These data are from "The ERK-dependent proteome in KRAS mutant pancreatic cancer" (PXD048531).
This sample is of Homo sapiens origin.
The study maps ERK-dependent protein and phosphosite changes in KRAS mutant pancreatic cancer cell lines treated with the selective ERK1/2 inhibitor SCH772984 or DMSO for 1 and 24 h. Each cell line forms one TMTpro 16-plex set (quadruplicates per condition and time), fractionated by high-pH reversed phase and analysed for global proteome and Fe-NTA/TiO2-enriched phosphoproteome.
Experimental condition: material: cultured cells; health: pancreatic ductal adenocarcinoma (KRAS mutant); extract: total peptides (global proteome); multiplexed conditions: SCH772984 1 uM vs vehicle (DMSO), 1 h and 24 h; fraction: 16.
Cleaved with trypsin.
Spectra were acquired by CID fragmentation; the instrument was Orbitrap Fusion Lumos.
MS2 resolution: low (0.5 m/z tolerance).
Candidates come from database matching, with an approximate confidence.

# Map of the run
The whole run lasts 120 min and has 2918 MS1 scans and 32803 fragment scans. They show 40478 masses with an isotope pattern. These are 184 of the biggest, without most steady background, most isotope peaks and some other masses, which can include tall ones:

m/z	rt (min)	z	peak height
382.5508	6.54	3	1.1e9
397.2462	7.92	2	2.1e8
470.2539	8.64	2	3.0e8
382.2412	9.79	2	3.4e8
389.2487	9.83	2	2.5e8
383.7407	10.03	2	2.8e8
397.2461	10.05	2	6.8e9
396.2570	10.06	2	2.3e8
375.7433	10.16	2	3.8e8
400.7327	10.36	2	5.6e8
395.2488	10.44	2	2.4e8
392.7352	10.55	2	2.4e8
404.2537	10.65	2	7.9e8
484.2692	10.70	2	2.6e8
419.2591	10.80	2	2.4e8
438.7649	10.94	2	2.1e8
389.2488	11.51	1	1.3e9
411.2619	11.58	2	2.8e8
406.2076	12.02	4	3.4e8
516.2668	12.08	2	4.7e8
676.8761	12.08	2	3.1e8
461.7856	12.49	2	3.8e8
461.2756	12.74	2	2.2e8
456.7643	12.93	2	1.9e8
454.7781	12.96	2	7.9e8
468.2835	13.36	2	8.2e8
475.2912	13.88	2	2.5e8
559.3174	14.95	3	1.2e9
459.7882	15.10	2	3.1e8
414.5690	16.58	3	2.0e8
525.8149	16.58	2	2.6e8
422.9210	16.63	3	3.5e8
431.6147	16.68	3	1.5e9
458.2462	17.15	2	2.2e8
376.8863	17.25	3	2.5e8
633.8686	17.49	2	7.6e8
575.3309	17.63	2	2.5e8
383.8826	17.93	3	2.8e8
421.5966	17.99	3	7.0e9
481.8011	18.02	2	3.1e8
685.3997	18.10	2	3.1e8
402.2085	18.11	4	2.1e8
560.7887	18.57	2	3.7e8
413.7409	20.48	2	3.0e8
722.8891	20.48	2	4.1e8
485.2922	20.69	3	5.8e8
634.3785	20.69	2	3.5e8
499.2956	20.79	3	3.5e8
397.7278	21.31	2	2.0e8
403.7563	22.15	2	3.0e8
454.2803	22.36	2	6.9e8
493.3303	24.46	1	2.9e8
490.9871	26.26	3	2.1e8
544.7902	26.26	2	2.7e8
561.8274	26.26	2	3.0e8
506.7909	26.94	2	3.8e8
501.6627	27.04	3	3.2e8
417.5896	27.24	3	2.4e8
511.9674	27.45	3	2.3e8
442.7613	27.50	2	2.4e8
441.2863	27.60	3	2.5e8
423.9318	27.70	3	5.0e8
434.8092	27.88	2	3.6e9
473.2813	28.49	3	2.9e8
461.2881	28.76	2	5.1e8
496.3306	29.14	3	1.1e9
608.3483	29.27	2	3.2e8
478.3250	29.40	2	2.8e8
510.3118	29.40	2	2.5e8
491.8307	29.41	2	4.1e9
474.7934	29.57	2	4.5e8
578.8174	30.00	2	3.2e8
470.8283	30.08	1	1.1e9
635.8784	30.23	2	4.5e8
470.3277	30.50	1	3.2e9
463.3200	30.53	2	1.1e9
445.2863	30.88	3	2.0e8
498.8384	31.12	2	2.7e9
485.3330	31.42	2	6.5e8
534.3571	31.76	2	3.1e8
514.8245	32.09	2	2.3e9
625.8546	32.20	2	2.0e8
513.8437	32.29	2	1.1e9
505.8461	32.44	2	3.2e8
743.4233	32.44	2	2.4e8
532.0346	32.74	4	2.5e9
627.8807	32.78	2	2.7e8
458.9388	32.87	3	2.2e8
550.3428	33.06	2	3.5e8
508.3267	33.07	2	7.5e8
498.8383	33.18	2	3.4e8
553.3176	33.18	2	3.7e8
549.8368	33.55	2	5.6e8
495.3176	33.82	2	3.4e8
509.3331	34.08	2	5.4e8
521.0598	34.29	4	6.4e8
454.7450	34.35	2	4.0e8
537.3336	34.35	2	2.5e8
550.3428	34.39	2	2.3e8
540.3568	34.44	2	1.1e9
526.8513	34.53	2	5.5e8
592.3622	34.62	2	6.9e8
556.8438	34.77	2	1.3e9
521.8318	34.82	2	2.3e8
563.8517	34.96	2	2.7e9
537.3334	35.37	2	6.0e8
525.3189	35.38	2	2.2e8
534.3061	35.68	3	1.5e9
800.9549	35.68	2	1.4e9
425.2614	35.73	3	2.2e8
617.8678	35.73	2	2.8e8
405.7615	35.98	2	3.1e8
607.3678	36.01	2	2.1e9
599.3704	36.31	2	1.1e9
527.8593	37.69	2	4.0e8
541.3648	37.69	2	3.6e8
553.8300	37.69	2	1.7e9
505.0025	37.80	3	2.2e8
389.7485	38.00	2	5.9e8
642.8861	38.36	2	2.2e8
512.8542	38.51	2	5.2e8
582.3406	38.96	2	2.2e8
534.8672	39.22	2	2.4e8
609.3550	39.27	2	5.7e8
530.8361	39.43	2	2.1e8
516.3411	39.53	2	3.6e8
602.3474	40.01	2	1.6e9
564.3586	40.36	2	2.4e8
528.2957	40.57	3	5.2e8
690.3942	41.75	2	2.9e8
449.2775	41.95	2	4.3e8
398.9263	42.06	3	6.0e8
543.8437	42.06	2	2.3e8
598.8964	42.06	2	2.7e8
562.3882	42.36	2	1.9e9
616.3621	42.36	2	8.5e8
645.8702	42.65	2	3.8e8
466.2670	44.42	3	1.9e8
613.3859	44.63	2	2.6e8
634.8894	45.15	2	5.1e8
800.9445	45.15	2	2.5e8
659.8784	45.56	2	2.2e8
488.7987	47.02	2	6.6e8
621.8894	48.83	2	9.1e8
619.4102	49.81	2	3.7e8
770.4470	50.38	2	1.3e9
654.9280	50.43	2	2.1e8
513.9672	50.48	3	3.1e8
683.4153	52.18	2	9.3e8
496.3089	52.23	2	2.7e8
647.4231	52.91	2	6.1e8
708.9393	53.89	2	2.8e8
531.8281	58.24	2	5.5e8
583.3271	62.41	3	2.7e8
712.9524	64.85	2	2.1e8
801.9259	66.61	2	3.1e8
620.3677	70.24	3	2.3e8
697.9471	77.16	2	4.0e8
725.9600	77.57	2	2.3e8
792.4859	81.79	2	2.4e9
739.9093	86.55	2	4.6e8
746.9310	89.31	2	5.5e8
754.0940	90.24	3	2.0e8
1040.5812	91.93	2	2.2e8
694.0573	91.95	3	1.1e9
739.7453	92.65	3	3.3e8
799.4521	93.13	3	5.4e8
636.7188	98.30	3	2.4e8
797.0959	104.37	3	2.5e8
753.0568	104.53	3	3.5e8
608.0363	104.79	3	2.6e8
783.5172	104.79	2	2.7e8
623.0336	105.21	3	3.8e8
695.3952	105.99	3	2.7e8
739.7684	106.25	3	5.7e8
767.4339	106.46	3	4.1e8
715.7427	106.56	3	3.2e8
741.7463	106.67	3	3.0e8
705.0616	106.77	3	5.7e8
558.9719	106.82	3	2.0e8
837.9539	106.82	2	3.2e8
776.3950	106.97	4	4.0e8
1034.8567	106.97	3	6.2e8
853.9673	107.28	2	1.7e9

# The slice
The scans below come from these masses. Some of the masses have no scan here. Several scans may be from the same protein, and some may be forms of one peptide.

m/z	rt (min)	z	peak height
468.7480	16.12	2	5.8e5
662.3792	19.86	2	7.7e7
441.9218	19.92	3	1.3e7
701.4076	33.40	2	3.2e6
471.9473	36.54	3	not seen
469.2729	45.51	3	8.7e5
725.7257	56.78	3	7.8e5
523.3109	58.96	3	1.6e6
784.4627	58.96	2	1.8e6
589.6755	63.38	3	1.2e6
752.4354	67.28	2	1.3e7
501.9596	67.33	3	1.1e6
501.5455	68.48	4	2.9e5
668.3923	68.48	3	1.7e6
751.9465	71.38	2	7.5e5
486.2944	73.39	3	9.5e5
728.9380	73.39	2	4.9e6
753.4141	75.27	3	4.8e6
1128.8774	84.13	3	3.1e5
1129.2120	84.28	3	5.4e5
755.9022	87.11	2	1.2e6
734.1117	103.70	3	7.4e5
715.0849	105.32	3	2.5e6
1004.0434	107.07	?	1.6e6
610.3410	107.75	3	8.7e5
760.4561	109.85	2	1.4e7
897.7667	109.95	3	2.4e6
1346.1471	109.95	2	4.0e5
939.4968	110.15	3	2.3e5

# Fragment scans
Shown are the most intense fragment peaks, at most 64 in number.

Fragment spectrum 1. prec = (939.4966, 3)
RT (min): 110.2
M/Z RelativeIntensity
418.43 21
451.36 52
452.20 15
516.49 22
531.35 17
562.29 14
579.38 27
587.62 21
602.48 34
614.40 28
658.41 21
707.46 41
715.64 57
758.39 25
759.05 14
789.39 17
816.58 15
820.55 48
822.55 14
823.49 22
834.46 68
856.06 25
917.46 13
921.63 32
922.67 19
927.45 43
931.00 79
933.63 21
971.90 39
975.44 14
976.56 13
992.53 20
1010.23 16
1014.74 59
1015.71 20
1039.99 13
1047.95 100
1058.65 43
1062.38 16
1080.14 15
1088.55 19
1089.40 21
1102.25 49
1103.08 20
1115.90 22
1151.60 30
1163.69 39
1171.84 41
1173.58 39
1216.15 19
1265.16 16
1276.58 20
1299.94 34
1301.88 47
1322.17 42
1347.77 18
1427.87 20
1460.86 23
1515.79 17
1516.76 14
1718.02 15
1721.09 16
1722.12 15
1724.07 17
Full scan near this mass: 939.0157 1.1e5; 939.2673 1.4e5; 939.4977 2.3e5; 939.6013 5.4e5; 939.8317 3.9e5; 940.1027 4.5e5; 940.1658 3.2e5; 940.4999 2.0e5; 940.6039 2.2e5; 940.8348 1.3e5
Peptide call: [TMTpro]-WSGAQPLEQPSGSVLWMAAEVIR
Match probability: 99%
From: Serine/threonine-protein kinase A-Raf (ARAF, P10398)
Interpreted peaks:
  516.49 y4
  658.41 y6
  758.39 y14++
  789.39 y7
  822.55 y15++
  834.46 b5
  856.06 b14-H2O++
  921.63 b15++
  933.63 precursor-H2O+++
  975.44 y8
  1014.74 b16++
  1080.14 b17++
  1088.55 y9
  1115.90 b18++
  1163.69 y22++
  1173.58 b8
  1265.16 b21++
  1301.88 b9
  1322.17 b22++
  1515.79 y14
  1516.76 y14 isotope

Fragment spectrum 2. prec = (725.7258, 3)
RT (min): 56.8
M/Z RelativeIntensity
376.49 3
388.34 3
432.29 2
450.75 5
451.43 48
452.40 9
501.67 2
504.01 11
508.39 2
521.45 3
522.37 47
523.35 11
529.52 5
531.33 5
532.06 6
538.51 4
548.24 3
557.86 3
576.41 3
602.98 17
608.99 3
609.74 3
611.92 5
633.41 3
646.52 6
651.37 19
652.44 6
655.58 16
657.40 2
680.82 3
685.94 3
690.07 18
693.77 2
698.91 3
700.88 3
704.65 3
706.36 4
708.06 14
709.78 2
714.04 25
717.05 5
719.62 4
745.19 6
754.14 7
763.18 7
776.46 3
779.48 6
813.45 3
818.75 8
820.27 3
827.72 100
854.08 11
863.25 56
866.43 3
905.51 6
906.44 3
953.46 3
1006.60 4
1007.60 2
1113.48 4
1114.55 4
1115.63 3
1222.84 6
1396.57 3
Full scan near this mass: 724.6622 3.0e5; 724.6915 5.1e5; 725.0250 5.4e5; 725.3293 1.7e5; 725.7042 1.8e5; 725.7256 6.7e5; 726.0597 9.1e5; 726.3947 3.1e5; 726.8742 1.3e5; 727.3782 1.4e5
Peptide call: [TMTpro]-ASLSLETSESSQEAK[TMTpro]
Match probability: 99%
From: Inositol hexakisphosphate kinase 1 (IP6K1, Q92551)
Interpreted peaks:
  451.43 y1
  452.40 y1 isotope
  504.01 b7++
  522.37 y2
  523.35 y2 isotope
  576.41 b3
  602.98 b9-H2O++
  611.92 b9++
  633.41 y3-H2O
  651.37 y3
  652.44 y3 isotope
  655.58 b10++
  690.07 b11-H2O++
  698.91 b11++
  776.46 b5
  779.48 y4
  827.72 b13++
  854.08 b14-H2O++
  863.25 b14++
  866.43 y5
  905.51 b6
  906.44 b6 isotope
  953.46 y6
  1006.60 b7
  1007.60 b7 isotope

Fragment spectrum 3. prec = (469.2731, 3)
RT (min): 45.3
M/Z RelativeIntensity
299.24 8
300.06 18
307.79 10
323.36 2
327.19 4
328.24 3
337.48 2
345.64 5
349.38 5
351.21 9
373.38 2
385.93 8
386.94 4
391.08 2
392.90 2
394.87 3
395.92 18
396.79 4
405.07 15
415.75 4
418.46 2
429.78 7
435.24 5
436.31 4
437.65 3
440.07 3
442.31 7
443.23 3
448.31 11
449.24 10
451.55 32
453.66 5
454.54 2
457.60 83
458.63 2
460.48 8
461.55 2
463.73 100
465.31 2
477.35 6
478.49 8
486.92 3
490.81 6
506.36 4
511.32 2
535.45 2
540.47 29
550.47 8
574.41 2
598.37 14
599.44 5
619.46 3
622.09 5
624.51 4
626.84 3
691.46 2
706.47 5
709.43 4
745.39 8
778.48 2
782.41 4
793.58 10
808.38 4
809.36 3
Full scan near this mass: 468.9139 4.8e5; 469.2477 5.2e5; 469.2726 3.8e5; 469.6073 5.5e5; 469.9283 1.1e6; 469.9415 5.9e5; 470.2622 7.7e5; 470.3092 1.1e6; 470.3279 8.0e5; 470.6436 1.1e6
Peptide call: [TMTpro]-MVSSVM[Oxidation]K[TMTpro]
Match probability: 70%
From: Neuron-specific calcium-binding protein hippocalcin (HPCA, P84074) (or a close relative), if the peptide is right
Interpreted peaks:
  300.06 y2++
  395.92 b5-H2O++
  405.07 b5++
  451.55 y1
  463.73 precursor-H2O+++
  598.37 y2
  599.44 y2 isotope
  709.43 b4
  808.38 b5
  809.36 b5 isotope

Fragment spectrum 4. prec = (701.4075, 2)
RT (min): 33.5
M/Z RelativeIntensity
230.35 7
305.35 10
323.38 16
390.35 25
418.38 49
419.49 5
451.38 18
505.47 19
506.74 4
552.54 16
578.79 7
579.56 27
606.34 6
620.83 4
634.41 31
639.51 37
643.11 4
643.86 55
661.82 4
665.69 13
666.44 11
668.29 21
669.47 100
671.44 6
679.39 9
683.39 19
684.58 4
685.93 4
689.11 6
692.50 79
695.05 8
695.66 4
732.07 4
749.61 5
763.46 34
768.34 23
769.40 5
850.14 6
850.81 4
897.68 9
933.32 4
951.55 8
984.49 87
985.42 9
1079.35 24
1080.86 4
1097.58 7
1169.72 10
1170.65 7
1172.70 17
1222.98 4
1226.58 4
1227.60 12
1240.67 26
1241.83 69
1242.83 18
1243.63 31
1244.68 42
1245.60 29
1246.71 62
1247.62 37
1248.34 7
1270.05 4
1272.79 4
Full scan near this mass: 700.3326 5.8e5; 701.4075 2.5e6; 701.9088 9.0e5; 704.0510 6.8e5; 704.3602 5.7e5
Peptide call: [TMTpro]-ISEESTK[TMTpro]
Match probability: 99%
From: DmX-like protein 2 (DMXL2, Q8TDJ6)
Interpreted peaks:
  390.35 a1
  418.38 b1
  419.49 b1 isotope
  451.38 y1
  505.47 b2
  552.54 y2
  606.34 a3
  634.41 b3
  639.51 y3
  692.50 precursor-H2O++
  763.46 b4
  768.34 y4
  769.40 y4 isotope
  897.68 y5
  951.55 b6
  984.49 y6
  985.42 y6 isotope

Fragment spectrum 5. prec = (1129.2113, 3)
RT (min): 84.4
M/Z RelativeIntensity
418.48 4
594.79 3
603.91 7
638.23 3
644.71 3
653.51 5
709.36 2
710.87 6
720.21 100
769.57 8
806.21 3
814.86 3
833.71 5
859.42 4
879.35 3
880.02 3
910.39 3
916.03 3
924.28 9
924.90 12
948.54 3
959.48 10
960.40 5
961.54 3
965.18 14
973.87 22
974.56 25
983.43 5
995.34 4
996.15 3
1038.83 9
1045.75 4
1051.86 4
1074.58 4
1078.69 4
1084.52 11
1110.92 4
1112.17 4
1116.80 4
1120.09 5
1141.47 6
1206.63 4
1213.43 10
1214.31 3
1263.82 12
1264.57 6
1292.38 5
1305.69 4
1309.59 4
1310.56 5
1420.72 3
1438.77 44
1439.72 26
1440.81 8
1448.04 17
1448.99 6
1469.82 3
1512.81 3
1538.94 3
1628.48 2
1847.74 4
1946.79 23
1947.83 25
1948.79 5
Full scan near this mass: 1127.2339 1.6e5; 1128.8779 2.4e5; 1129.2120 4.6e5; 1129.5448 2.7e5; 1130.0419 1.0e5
Peptide call: [TMTpro]-LYQGGC[Carbamidomethyl]TGPAC[Carbamidomethyl]GTGYVPGRPATGPTIEEVD with an M+1 precursor
Match probability: 99%
From: Heat shock 70 kDa protein 1-like (HSPA1L, P34931)
Interpreted peaks:
  709.36 b3
  720.21 y14++
  769.57 y15++
  859.42 y8
  879.35 y17++
  924.90 b15++
  965.18 b16-H2O++
  973.87 b16++
  983.43 b6
  1038.83 y20++
  1084.52 b7
  1120.09 b19-H2O++
  1141.47 b8
  1213.43 b21++
  1263.82 b22++
  1309.59 b10
  1310.56 y26++
  1420.72 y14-H2O
  1438.77 y14
  1439.72 y14 isotope
  1448.04 b26++
  1847.74 b15
  1946.79 b16
  1947.83 b16 isotope

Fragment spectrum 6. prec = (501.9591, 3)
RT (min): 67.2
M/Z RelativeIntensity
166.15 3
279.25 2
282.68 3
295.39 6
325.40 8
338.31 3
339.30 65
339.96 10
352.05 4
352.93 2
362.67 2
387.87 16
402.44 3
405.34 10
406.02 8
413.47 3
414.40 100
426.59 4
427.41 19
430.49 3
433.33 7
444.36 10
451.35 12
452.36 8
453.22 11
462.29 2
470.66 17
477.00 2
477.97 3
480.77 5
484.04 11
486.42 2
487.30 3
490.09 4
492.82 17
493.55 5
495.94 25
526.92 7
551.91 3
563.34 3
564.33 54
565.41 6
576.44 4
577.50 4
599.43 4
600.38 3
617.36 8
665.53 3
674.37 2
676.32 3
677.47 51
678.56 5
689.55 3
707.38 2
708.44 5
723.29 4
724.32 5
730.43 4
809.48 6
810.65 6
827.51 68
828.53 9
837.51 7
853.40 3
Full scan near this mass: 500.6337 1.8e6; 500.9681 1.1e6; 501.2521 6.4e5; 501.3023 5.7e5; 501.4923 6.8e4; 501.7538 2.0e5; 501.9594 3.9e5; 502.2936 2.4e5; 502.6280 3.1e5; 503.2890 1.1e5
Peptide call: [TMTpro]-QMLPLNTNIR
Match probability: 99%
From: Exportin-1 (XPO1, O14980)
Interpreted peaks:
  339.30 b3++
  387.87 b4++
  405.34 a1
  414.40 y7++
  433.33 b1
  444.36 b5++
  470.66 y8++
  495.94 precursor-H2O+++
  564.33 b2
  565.41 b2 isotope
  617.36 y5
  677.47 b3
  678.56 b3 isotope
  730.43 y6
  827.51 y7
  828.53 y7 isotope

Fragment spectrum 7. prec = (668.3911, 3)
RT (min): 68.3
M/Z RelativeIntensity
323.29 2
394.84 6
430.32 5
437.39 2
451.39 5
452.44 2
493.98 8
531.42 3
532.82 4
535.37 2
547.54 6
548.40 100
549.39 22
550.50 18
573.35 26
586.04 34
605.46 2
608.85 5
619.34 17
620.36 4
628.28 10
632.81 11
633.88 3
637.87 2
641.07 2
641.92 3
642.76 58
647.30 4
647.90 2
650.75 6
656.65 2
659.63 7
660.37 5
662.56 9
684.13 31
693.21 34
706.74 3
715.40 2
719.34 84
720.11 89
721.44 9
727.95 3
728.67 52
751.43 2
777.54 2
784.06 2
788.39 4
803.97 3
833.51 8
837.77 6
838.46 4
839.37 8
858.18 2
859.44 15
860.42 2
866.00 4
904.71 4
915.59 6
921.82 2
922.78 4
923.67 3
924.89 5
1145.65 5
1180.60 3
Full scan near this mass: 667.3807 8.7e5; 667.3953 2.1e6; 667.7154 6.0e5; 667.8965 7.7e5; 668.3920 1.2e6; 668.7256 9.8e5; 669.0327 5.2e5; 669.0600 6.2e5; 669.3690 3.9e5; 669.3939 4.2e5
Peptide call: [TMTpro]-EAC[Carbamidomethyl]AHLLAITAPK[TMTpro]
Match probability: 99%
From: Sperm-associated antigen 1 (SPAG1, Q07617)
Interpreted peaks:
  451.39 y1
  548.40 y2
  549.39 y2 isotope
  586.04 b8++
  619.34 y3
  620.36 y3 isotope
  642.76 b9++
  647.30 b3-H2O
  662.56 precursor-H2O+++
  684.13 b10-H2O++
  693.21 b10++
  719.34 b11-H2O++
  728.67 b11++
  833.51 y5
  904.71 y6

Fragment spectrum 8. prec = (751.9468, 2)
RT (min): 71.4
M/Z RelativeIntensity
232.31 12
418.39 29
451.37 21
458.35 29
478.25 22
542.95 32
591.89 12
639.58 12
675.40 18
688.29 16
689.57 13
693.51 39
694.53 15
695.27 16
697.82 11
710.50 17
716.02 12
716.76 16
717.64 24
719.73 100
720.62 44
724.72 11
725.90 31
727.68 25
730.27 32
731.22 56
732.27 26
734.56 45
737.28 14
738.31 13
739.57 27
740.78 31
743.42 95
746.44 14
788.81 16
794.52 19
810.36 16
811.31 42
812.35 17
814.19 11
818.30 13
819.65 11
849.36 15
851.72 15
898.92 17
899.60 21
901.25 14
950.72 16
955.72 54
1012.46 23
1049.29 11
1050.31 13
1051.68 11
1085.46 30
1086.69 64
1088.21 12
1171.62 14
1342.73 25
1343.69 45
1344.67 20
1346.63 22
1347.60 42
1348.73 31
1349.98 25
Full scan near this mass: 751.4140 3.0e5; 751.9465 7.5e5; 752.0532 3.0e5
Peptide call: no peptide assigned

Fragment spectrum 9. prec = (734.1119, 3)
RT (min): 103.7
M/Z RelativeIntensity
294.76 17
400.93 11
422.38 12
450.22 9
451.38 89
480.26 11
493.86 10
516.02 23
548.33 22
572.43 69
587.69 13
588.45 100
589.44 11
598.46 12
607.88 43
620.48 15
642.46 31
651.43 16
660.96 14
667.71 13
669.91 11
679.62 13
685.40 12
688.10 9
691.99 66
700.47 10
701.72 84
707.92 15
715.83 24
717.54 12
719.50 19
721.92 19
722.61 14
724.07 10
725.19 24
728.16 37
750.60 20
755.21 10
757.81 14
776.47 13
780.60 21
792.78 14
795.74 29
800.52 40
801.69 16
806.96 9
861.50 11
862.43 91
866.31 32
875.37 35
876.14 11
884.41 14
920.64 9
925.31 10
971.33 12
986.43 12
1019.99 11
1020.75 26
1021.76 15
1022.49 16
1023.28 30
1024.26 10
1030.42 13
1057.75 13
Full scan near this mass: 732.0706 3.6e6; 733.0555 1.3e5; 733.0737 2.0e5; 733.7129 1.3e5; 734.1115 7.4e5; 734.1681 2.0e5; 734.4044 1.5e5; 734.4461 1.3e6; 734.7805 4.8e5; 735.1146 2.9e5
Peptide call: [TMTpro]-DSLLEPALASVVIHK[TMTpro]
Match probability: 99%
From: Fidgetin-like protein 1 (FIGNL1, Q6PIW4)
Interpreted peaks:
  400.93 y4++
  451.38 y1
  516.02 b7++
  572.43 b8++
  588.45 y2
  589.44 y2 isotope
  607.88 b9++
  620.48 b3
  642.46 b10-H2O++
  651.43 b10++
  669.91 y10++
  691.99 b11-H2O++
  728.16 precursor-H2O+++
  750.60 b12++
  800.52 y4
  801.69 y4 isotope
  806.96 b13++
  862.43 b5
  875.37 b14++
  1057.75 y7

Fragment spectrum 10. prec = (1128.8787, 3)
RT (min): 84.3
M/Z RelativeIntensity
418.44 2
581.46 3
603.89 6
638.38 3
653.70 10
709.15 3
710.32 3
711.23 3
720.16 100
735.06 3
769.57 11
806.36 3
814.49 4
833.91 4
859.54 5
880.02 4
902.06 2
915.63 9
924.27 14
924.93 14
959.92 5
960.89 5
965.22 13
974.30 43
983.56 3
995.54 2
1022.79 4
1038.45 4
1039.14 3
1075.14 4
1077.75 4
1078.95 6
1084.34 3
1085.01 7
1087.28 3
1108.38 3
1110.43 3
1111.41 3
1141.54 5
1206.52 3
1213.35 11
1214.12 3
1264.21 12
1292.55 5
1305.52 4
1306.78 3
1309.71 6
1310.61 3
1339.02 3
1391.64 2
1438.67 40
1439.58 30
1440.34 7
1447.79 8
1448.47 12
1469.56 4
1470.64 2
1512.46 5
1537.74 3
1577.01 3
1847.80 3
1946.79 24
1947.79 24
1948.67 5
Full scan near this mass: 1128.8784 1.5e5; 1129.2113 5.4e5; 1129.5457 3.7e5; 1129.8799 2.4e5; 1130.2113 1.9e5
Peptide call: [TMTpro]-LYQGGC[Carbamidomethyl]TGPAC[Carbamidomethyl]GTGYVPGRPATGPTIEEVD
Match probability: 99%
From: Heat shock 70 kDa protein 1-like (HSPA1L, P34931)
Interpreted peaks:
  418.44 b1
  581.46 b2
  720.16 y14++
  769.57 y15++
  806.36 b5-NH3
  859.54 y8
  915.63 b15-H2O++
  924.27 b15++
  965.22 b16-H2O++
  974.30 b16++
  983.56 b6
  1038.45 y20++
  1084.34 b7
  1110.43 y11-H2O
  1111.41 y11-H2O isotope
  1141.54 b8
  1213.35 b21++
  1309.71 b10
  1310.61 b10 isotope
  1438.67 y14
  1439.58 y14 isotope
  1447.79 b26++
  1469.56 b11
  1470.64 b11 isotope
  1512.46 b27++
  1537.74 y15
  1577.01 b28++
  1847.80 b15
  1946.79 b16
  1947.79 b16 isotope

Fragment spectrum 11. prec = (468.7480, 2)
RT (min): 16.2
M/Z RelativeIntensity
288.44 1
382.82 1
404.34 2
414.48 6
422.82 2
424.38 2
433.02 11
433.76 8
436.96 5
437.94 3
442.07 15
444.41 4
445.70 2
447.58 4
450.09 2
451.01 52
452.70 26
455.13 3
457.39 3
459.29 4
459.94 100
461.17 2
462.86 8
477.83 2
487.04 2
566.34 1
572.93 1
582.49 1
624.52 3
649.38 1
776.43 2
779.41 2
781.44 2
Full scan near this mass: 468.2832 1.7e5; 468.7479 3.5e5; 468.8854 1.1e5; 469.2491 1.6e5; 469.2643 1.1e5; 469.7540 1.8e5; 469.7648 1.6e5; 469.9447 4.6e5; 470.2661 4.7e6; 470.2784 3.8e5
Peptide call: no confident match

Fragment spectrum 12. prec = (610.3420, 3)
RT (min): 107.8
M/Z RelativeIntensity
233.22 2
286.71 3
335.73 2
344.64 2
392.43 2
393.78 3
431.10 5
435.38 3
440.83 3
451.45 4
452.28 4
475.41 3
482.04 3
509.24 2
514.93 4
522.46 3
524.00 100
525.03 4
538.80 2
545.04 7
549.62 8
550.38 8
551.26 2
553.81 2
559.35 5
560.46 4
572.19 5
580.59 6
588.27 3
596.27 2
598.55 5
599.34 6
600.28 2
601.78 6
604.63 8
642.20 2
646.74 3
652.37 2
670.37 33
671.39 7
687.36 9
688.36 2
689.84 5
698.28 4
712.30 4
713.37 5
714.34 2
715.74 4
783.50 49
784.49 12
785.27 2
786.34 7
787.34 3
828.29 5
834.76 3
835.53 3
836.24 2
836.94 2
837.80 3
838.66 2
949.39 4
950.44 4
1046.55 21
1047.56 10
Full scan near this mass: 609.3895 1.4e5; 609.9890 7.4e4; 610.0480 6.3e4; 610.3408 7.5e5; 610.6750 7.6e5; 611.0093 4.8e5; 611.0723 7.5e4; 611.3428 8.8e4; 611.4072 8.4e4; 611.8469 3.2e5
Peptide call: [TMTpro]-FFALPYVDHFLR
Match probability: 99%
From: Large ribosomal subunit protein uL29m (MRPL47, Q9HD33)
Interpreted peaks:
  393.78 y6++
  435.38 y3
  475.41 y7++
  524.00 y8++
  599.34 b2
  600.28 b2 isotope
  670.37 b3
  671.39 b3 isotope
  687.36 y5
  688.36 y5 isotope
  783.50 b4
  784.49 b4 isotope
  786.34 y6
  787.34 y6 isotope
  949.39 y7
  1046.55 y8
  1047.56 y8 isotope

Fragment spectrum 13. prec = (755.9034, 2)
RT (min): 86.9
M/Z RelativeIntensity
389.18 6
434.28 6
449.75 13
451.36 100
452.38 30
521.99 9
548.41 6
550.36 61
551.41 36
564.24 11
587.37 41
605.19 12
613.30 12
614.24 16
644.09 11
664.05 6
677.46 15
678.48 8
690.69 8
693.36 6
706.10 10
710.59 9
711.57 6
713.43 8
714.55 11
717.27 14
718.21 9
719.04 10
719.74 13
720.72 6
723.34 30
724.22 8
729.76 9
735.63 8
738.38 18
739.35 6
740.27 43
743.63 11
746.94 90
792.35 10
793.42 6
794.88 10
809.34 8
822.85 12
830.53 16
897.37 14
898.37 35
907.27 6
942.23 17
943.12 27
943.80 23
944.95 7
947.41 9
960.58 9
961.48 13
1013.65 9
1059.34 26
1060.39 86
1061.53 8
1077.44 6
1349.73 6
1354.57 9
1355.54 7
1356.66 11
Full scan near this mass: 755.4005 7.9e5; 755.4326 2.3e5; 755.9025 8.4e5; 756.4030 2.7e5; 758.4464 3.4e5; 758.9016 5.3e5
Peptide call: no confident match

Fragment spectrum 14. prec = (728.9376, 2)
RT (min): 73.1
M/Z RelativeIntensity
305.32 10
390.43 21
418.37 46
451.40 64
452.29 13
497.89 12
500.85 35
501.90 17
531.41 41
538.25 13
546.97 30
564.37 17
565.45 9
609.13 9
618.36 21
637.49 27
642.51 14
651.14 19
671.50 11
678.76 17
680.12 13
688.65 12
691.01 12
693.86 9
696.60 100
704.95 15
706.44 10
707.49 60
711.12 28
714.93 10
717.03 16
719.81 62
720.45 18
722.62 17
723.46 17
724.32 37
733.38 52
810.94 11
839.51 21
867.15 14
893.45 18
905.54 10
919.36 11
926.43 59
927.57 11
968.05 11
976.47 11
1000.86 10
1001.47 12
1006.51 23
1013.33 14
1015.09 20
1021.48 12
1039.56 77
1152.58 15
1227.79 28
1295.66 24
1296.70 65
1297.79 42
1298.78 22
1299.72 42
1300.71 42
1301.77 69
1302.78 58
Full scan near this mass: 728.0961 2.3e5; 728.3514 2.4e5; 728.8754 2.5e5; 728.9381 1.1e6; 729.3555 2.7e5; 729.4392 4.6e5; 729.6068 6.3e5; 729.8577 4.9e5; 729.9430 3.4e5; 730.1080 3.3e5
Peptide call: [TMTpro]-LLSDC[Carbamidomethyl]LK[TMTpro]
Match probability: 99%
From: Serine/threonine-protein kinase A-Raf (ARAF, P10398)
Interpreted peaks:
  418.37 b1
  451.40 y1
  452.29 y1 isotope
  531.41 b2
  564.37 y2
  618.36 b3
  706.44 y3-H2O
  719.81 precursor-H2O++
  724.32 y3
  733.38 b4
  839.51 y4
  893.45 b5
  926.43 y5
  927.57 y5 isotope
  1006.51 b6
  1039.56 y6

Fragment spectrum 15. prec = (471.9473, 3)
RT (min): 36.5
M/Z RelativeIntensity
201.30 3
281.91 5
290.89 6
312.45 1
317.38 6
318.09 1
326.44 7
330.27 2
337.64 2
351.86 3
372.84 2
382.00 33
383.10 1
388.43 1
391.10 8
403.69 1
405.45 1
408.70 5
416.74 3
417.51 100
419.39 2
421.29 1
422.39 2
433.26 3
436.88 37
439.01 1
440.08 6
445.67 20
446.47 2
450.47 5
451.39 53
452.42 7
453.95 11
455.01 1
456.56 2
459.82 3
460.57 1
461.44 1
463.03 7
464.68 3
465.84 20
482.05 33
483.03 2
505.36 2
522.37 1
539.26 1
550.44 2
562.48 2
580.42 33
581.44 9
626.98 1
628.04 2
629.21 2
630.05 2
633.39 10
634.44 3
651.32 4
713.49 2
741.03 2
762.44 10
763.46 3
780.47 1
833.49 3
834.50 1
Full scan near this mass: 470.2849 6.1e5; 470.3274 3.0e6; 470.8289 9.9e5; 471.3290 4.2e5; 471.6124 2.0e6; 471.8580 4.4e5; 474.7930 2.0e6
Peptide call: [TMTpro]-MVLDAEK[TMTpro]
Match probability: 65%
Competing matches: [TMTpro]-SLQEAEK[TMTpro] with an M+1 precursor (confidence 10%)
The evidence is split between these peptides.
From: Heat shock 70 kDa protein 1-like (HSPA1L, P34931), if the peptide is right
Interpreted peaks (top candidate):
  382.00 b4++
  417.51 b5++
  451.39 y1
  452.42 y1 isotope
  465.84 precursor-H2O+++
  482.05 b6++
  562.48 y2-H2O
  580.42 y2
  581.44 y2 isotope
  633.39 y3-H2O
  651.32 y3

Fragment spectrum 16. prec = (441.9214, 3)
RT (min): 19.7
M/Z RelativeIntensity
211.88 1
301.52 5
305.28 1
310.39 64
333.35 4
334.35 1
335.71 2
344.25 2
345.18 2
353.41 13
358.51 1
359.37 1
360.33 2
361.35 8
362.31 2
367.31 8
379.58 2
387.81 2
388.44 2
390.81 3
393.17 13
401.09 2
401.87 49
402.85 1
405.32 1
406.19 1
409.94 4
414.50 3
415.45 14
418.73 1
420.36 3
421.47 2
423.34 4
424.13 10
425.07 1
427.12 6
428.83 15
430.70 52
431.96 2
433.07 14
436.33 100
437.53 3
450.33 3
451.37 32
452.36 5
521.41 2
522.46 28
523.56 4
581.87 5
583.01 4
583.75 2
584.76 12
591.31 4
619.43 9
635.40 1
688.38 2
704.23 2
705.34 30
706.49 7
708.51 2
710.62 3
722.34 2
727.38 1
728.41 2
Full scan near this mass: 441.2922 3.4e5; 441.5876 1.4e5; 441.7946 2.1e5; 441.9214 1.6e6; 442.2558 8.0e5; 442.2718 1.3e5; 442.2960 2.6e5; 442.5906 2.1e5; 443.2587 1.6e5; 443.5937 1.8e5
Peptide call: [TMTpro]-DGNNPAK[TMTpro]
Match probability: 98%
From: High mobility group nucleosome-binding domain-containing protein 4 (HMGN4, O00479)
Interpreted peaks:
  310.39 y3++
  353.41 b4++
  367.31 y4++
  393.17 b5-H2O++ or b5-NH3++
  401.87 b5++
  420.36 b1
  424.13 y5++
  436.33 precursor-H2O+++
  451.37 y1
  452.36 y1 isotope
  522.46 y2
  523.56 y2 isotope
  591.31 b3
  619.43 y3
  688.38 b4-NH3
  705.34 b4
  706.49 b4 isotope

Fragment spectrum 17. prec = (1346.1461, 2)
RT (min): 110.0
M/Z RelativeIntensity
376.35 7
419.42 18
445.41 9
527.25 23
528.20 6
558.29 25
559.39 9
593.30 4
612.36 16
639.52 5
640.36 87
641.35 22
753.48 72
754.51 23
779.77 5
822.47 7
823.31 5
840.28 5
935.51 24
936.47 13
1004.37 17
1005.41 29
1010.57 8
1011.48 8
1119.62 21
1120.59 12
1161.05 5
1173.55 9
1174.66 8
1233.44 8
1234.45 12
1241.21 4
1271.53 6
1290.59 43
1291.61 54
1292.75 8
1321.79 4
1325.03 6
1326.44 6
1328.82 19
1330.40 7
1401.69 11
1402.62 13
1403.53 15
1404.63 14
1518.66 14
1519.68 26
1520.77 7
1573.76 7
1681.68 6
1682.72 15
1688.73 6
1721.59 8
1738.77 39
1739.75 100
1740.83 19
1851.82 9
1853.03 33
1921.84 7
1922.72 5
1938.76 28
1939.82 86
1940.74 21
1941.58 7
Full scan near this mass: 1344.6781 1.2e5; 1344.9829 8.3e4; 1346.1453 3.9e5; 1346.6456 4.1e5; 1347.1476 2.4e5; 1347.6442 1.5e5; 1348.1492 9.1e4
Peptide call: [TMTpro]-AC[Trioxidation]LISLGYDIGNDPQGEAEFAR
Match probability: 90%
From: Alpha-actinin-1 (ACTN1, P12814)
Interpreted peaks:
  376.35 b1
  527.25 b2
  528.20 b2 isotope
  593.30 y5
  612.36 a3
  640.36 b3
  641.35 b3 isotope
  753.48 b4
  754.51 b4 isotope
  822.47 b5-H2O
  840.28 b5
  935.51 b6-H2O
  936.47 b6-H2O isotope
  1004.37 y9
  1010.57 b7
  1119.62 y10
  1120.59 y10 isotope
  1173.55 b8
  1174.66 b8 isotope
  1233.44 y11
  1271.53 b9-NH3
  1290.59 y12
  1401.69 b10
  1403.53 y13
  1404.63 y13 isotope
  1518.66 y14
  1681.68 y15
  1738.77 y16
  1851.82 y17
  1921.84 y18-NH3
  1922.72 y18-NH3 isotope
  1938.76 y18

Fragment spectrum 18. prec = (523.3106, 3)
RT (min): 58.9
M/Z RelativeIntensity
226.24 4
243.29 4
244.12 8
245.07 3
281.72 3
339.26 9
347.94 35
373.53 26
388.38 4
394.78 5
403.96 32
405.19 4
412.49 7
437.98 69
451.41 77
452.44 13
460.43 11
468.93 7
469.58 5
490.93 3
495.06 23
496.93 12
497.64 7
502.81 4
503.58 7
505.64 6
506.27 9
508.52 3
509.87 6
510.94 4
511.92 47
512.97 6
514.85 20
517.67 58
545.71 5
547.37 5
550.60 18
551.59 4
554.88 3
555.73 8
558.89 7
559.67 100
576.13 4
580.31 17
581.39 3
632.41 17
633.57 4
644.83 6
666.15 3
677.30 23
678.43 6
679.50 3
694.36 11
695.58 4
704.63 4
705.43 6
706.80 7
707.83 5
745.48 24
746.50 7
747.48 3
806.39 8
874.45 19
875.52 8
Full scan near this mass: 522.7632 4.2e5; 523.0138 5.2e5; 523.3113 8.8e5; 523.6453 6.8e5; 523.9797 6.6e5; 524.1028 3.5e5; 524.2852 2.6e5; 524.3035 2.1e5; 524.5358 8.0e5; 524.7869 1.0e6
Peptide call: [TMTpro]-VVELENEK[TMTpro]
Match probability: 99%
From: Golgin subfamily B member 1 (GOLGB1, Q14789)
Interpreted peaks:
  347.94 y3++
  373.53 b4++
  437.98 b5++
  451.41 y1
  452.44 y1 isotope
  495.06 b6++
  559.67 b7++
  580.31 y2
  581.39 y2 isotope
  632.41 b3
  633.57 b3 isotope
  677.30 y3-NH3
  678.43 y3-NH3 isotope
  694.36 y3
  745.48 b4
  746.50 b4 isotope
  806.39 y4-NH3
  874.45 b5
  875.52 b5 isotope

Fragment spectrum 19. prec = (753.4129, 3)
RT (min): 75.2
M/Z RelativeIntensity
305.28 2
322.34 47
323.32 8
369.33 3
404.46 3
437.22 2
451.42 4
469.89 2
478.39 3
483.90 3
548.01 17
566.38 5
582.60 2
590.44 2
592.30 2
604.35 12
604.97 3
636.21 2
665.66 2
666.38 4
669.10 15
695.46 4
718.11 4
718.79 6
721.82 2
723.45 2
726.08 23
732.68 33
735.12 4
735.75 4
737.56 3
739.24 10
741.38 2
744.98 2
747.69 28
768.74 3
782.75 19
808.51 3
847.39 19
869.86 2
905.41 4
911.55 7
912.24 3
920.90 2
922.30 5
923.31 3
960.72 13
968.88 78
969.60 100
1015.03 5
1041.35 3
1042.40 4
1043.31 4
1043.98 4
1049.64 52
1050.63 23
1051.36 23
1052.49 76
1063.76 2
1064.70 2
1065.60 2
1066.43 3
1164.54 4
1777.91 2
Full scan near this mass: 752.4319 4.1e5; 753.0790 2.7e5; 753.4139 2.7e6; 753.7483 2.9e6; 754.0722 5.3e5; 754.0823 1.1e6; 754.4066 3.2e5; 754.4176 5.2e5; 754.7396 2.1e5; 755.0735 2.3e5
Peptide call: [TMTpro]-K[TMTpro]AGTQIENIEEDFR
Match probability: 99%
From: Alpha-actinin-1 (ACTN1, P12814) (or a close relative)
Interpreted peaks:
  305.28 y2-NH3
  322.34 y2
  369.33 b1++
  437.22 y3
  483.90 b4++
  548.01 b5++
  566.38 y4
  604.35 b6++
  669.10 b7++
  695.46 y5
  726.08 y12++ or b8++
  737.56 b1
  747.69 precursor-H2O+++
  782.75 b9++
  847.39 b10++
  911.55 b11++
  968.88 b12++
  1051.36 y8
  1164.54 y9

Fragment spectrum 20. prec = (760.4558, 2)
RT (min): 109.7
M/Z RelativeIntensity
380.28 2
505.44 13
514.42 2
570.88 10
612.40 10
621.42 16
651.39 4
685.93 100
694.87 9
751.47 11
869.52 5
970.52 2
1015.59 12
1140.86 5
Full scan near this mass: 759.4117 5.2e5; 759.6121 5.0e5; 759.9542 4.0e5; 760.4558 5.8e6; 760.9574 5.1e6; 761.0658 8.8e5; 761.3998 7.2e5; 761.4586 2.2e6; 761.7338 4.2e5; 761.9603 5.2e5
Peptide call: no peptide assigned

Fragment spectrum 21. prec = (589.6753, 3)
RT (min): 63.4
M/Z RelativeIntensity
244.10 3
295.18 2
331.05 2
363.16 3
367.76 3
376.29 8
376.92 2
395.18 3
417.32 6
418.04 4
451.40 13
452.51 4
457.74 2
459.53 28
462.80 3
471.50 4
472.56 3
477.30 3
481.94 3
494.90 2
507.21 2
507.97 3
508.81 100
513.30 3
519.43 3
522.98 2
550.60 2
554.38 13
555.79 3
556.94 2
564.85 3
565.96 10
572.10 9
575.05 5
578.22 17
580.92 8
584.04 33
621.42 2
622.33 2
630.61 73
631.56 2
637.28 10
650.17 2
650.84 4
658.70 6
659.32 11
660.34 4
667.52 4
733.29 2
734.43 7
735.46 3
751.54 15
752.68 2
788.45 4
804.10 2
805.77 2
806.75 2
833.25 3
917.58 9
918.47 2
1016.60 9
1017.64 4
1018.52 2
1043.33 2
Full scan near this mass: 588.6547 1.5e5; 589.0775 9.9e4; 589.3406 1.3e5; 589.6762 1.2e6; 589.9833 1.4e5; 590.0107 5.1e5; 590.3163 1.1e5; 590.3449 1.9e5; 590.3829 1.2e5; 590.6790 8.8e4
Peptide call: [TMTpro]-IEIQEVNEGK[TMTpro]
Match probability: 99%
From: Sperm-associated antigen 1 (SPAG1, Q07617)
Interpreted peaks:
  451.40 y1
  452.51 y1 isotope
  459.53 b5++
  508.81 b6++
  519.43 a2
  554.38 y7++
  565.96 b7++
  584.04 precursor-H2O+++
  630.61 b8++
  637.28 y3
  659.32 b9++
  734.43 y4-NH3
  735.46 y4-NH3 isotope
  751.54 y4
  752.68 y4 isotope
  788.45 b4
  917.58 b5
  918.47 b5 isotope
  1016.60 b6
  1017.64 b6 isotope

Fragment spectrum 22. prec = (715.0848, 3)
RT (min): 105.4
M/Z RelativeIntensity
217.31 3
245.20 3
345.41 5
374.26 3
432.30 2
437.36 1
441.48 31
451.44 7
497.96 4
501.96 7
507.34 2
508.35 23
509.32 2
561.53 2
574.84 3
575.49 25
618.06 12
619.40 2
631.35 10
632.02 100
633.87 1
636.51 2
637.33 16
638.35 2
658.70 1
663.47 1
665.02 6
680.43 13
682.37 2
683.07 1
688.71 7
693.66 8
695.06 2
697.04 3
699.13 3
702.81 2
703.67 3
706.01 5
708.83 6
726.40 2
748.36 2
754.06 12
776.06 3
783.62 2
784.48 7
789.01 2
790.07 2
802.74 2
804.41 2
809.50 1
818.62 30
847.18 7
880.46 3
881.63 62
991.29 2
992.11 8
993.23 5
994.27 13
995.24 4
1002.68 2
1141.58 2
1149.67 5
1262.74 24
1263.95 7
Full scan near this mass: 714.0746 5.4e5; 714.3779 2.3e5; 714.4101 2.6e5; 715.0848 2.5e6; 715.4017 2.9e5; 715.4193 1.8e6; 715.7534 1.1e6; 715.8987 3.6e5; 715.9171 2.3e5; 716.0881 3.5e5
Peptide call: [TMTpro]-RIDALEFLPFEGK[TMTpro]
Match probability: 99%
From: tRNA (guanine(10)-N(2))-methyltransferase TRMT11 (TRMT11, Q7Z4G4)
Interpreted peaks:
  345.41 b3++
  441.48 y5++
  451.44 y1
  497.96 y6++
  501.96 b6++
  508.35 y2
  509.32 y2 isotope
  575.49 b7++
  632.02 b8++
  637.33 y3
  638.35 y3 isotope
  680.43 b9++
  754.06 b10++
  784.48 y4
  818.62 b11++
  847.18 b12++
  881.63 y5
  1149.67 b7
  1262.74 b8

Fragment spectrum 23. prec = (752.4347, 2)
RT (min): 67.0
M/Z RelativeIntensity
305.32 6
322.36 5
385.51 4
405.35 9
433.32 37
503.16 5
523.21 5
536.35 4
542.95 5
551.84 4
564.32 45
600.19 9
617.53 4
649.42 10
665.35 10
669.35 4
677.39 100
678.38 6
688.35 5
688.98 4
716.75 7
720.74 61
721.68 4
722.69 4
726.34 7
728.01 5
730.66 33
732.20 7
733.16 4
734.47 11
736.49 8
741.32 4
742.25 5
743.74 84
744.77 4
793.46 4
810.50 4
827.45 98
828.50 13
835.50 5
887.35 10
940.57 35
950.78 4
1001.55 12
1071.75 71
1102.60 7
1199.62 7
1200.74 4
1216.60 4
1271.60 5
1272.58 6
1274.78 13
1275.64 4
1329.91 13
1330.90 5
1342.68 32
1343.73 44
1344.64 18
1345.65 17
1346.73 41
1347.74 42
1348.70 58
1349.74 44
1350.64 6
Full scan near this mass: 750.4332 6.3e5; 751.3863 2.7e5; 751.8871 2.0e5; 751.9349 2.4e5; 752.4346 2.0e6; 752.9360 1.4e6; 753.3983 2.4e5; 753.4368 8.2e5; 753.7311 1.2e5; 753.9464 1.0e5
Same neutral mass as scan 6, in a different charge state and at about the same time. Recurring here: that scan's b1, b2, b3 and y7.
Peptide call: [TMTpro]-QMLPLNTNIR
Match probability: 99%
From: Exportin-1 (XPO1, O14980)
Interpreted peaks:
  405.35 a1 or y7-H2O++
  433.32 b1
  503.16 y4
  564.32 b2
  649.42 a3
  677.39 b3
  678.38 b3 isotope
  743.74 precursor-H2O++
  810.50 y7-NH3
  827.45 y7
  828.50 y7 isotope
  887.35 b5
  940.57 y8
  1001.55 b6
  1071.75 y9
  1102.60 b7
  1199.62 b8-NH3
  1200.74 b8-NH3 isotope
  1216.60 b8
  1329.91 b9
  1330.90 b9 isotope

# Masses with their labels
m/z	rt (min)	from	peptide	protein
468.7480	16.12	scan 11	unknown	-
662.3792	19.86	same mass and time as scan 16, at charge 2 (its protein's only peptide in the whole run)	[TMTpro]-DGNNPAK[TMTpro]	HMGN4 (rests on one peptide)
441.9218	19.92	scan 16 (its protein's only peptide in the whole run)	[TMTpro]-DGNNPAK[TMTpro]	HMGN4 (rests on one peptide)
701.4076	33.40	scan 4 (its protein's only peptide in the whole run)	[TMTpro]-ISEESTK[TMTpro]	DMXL2 (rests on one peptide)
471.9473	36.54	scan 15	[TMTpro]-MVLDAEK[TMTpro] (uncertain)	HSPA1L, if the peptide is right
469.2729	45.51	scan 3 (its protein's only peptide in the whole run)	[TMTpro]-MVSSVM[Oxidation]K[TMTpro] (uncertain)	HPCA (or a close relative), if the peptide is right (rests on one peptide)
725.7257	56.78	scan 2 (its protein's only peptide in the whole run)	[TMTpro]-ASLSLETSESSQEAK[TMTpro]	IP6K1 (rests on one peptide)
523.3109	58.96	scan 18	[TMTpro]-VVELENEK[TMTpro]	GOLGB1
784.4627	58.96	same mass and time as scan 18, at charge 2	[TMTpro]-VVELENEK[TMTpro]	GOLGB1
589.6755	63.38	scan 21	[TMTpro]-IEIQEVNEGK[TMTpro]	SPAG1
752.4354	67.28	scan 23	[TMTpro]-QMLPLNTNIR	XPO1
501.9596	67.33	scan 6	[TMTpro]-QMLPLNTNIR	XPO1
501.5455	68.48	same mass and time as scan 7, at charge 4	[TMTpro]-EAC[Carbamidomethyl]AHLLAITAPK[TMTpro]	SPAG1
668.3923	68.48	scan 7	[TMTpro]-EAC[Carbamidomethyl]AHLLAITAPK[TMTpro]	SPAG1
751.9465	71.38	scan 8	unknown	-
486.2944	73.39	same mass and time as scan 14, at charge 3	[TMTpro]-LLSDC[Carbamidomethyl]LK[TMTpro]	ARAF
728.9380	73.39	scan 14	[TMTpro]-LLSDC[Carbamidomethyl]LK[TMTpro]	ARAF
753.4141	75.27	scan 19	[TMTpro]-K[TMTpro]AGTQIENIEEDFR	ACTN1 (or a close relative)
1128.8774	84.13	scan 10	[TMTpro]-LYQGGC[Carbamidomethyl]TGPAC[Carbamidomethyl]GTGYVPGRPATGPTIEEVD	HSPA1L
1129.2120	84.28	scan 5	[TMTpro]-LYQGGC[Carbamidomethyl]TGPAC[Carbamidomethyl]GTGYVPGRPATGPTIEEVD with an M+1 precursor	HSPA1L
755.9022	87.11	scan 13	unknown	-
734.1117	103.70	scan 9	[TMTpro]-DSLLEPALASVVIHK[TMTpro]	FIGNL1
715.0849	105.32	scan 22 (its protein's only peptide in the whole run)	[TMTpro]-RIDALEFLPFEGK[TMTpro]	TRMT11 (rests on one peptide)
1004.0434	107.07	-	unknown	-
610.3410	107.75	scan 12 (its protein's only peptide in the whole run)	[TMTpro]-FFALPYVDHFLR	MRPL47 (rests on one peptide)
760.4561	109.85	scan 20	unknown	-
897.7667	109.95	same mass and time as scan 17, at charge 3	[TMTpro]-AC[Trioxidation]LISLGYDIGNDPQGEAEFAR	ACTN1
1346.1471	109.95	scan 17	[TMTpro]-AC[Trioxidation]LISLGYDIGNDPQGEAEFAR	ACTN1
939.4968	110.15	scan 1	[TMTpro]-WSGAQPLEQPSGSVLWMAAEVIR	ARAF

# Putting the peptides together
- Scans 1 and 14: 2 peptides of Serine/threonine-protein kinase A-Raf (ARAF, P10398). These scans cover residues 457-479 and 545-551 of its 606 residues.
- Scans 7 and 21: 2 peptides of Sperm-associated antigen 1 (SPAG1, Q07617). These scans cover residues 756-765 and 823-835 of its 926 residues.
- Scans 17 and 19: 2 peptides of Alpha-actinin-1 (ACTN1, P12814). These scans cover residues 47-60 and 773-794 of its 892 residues. 1 of the peptides could also come from a close relative.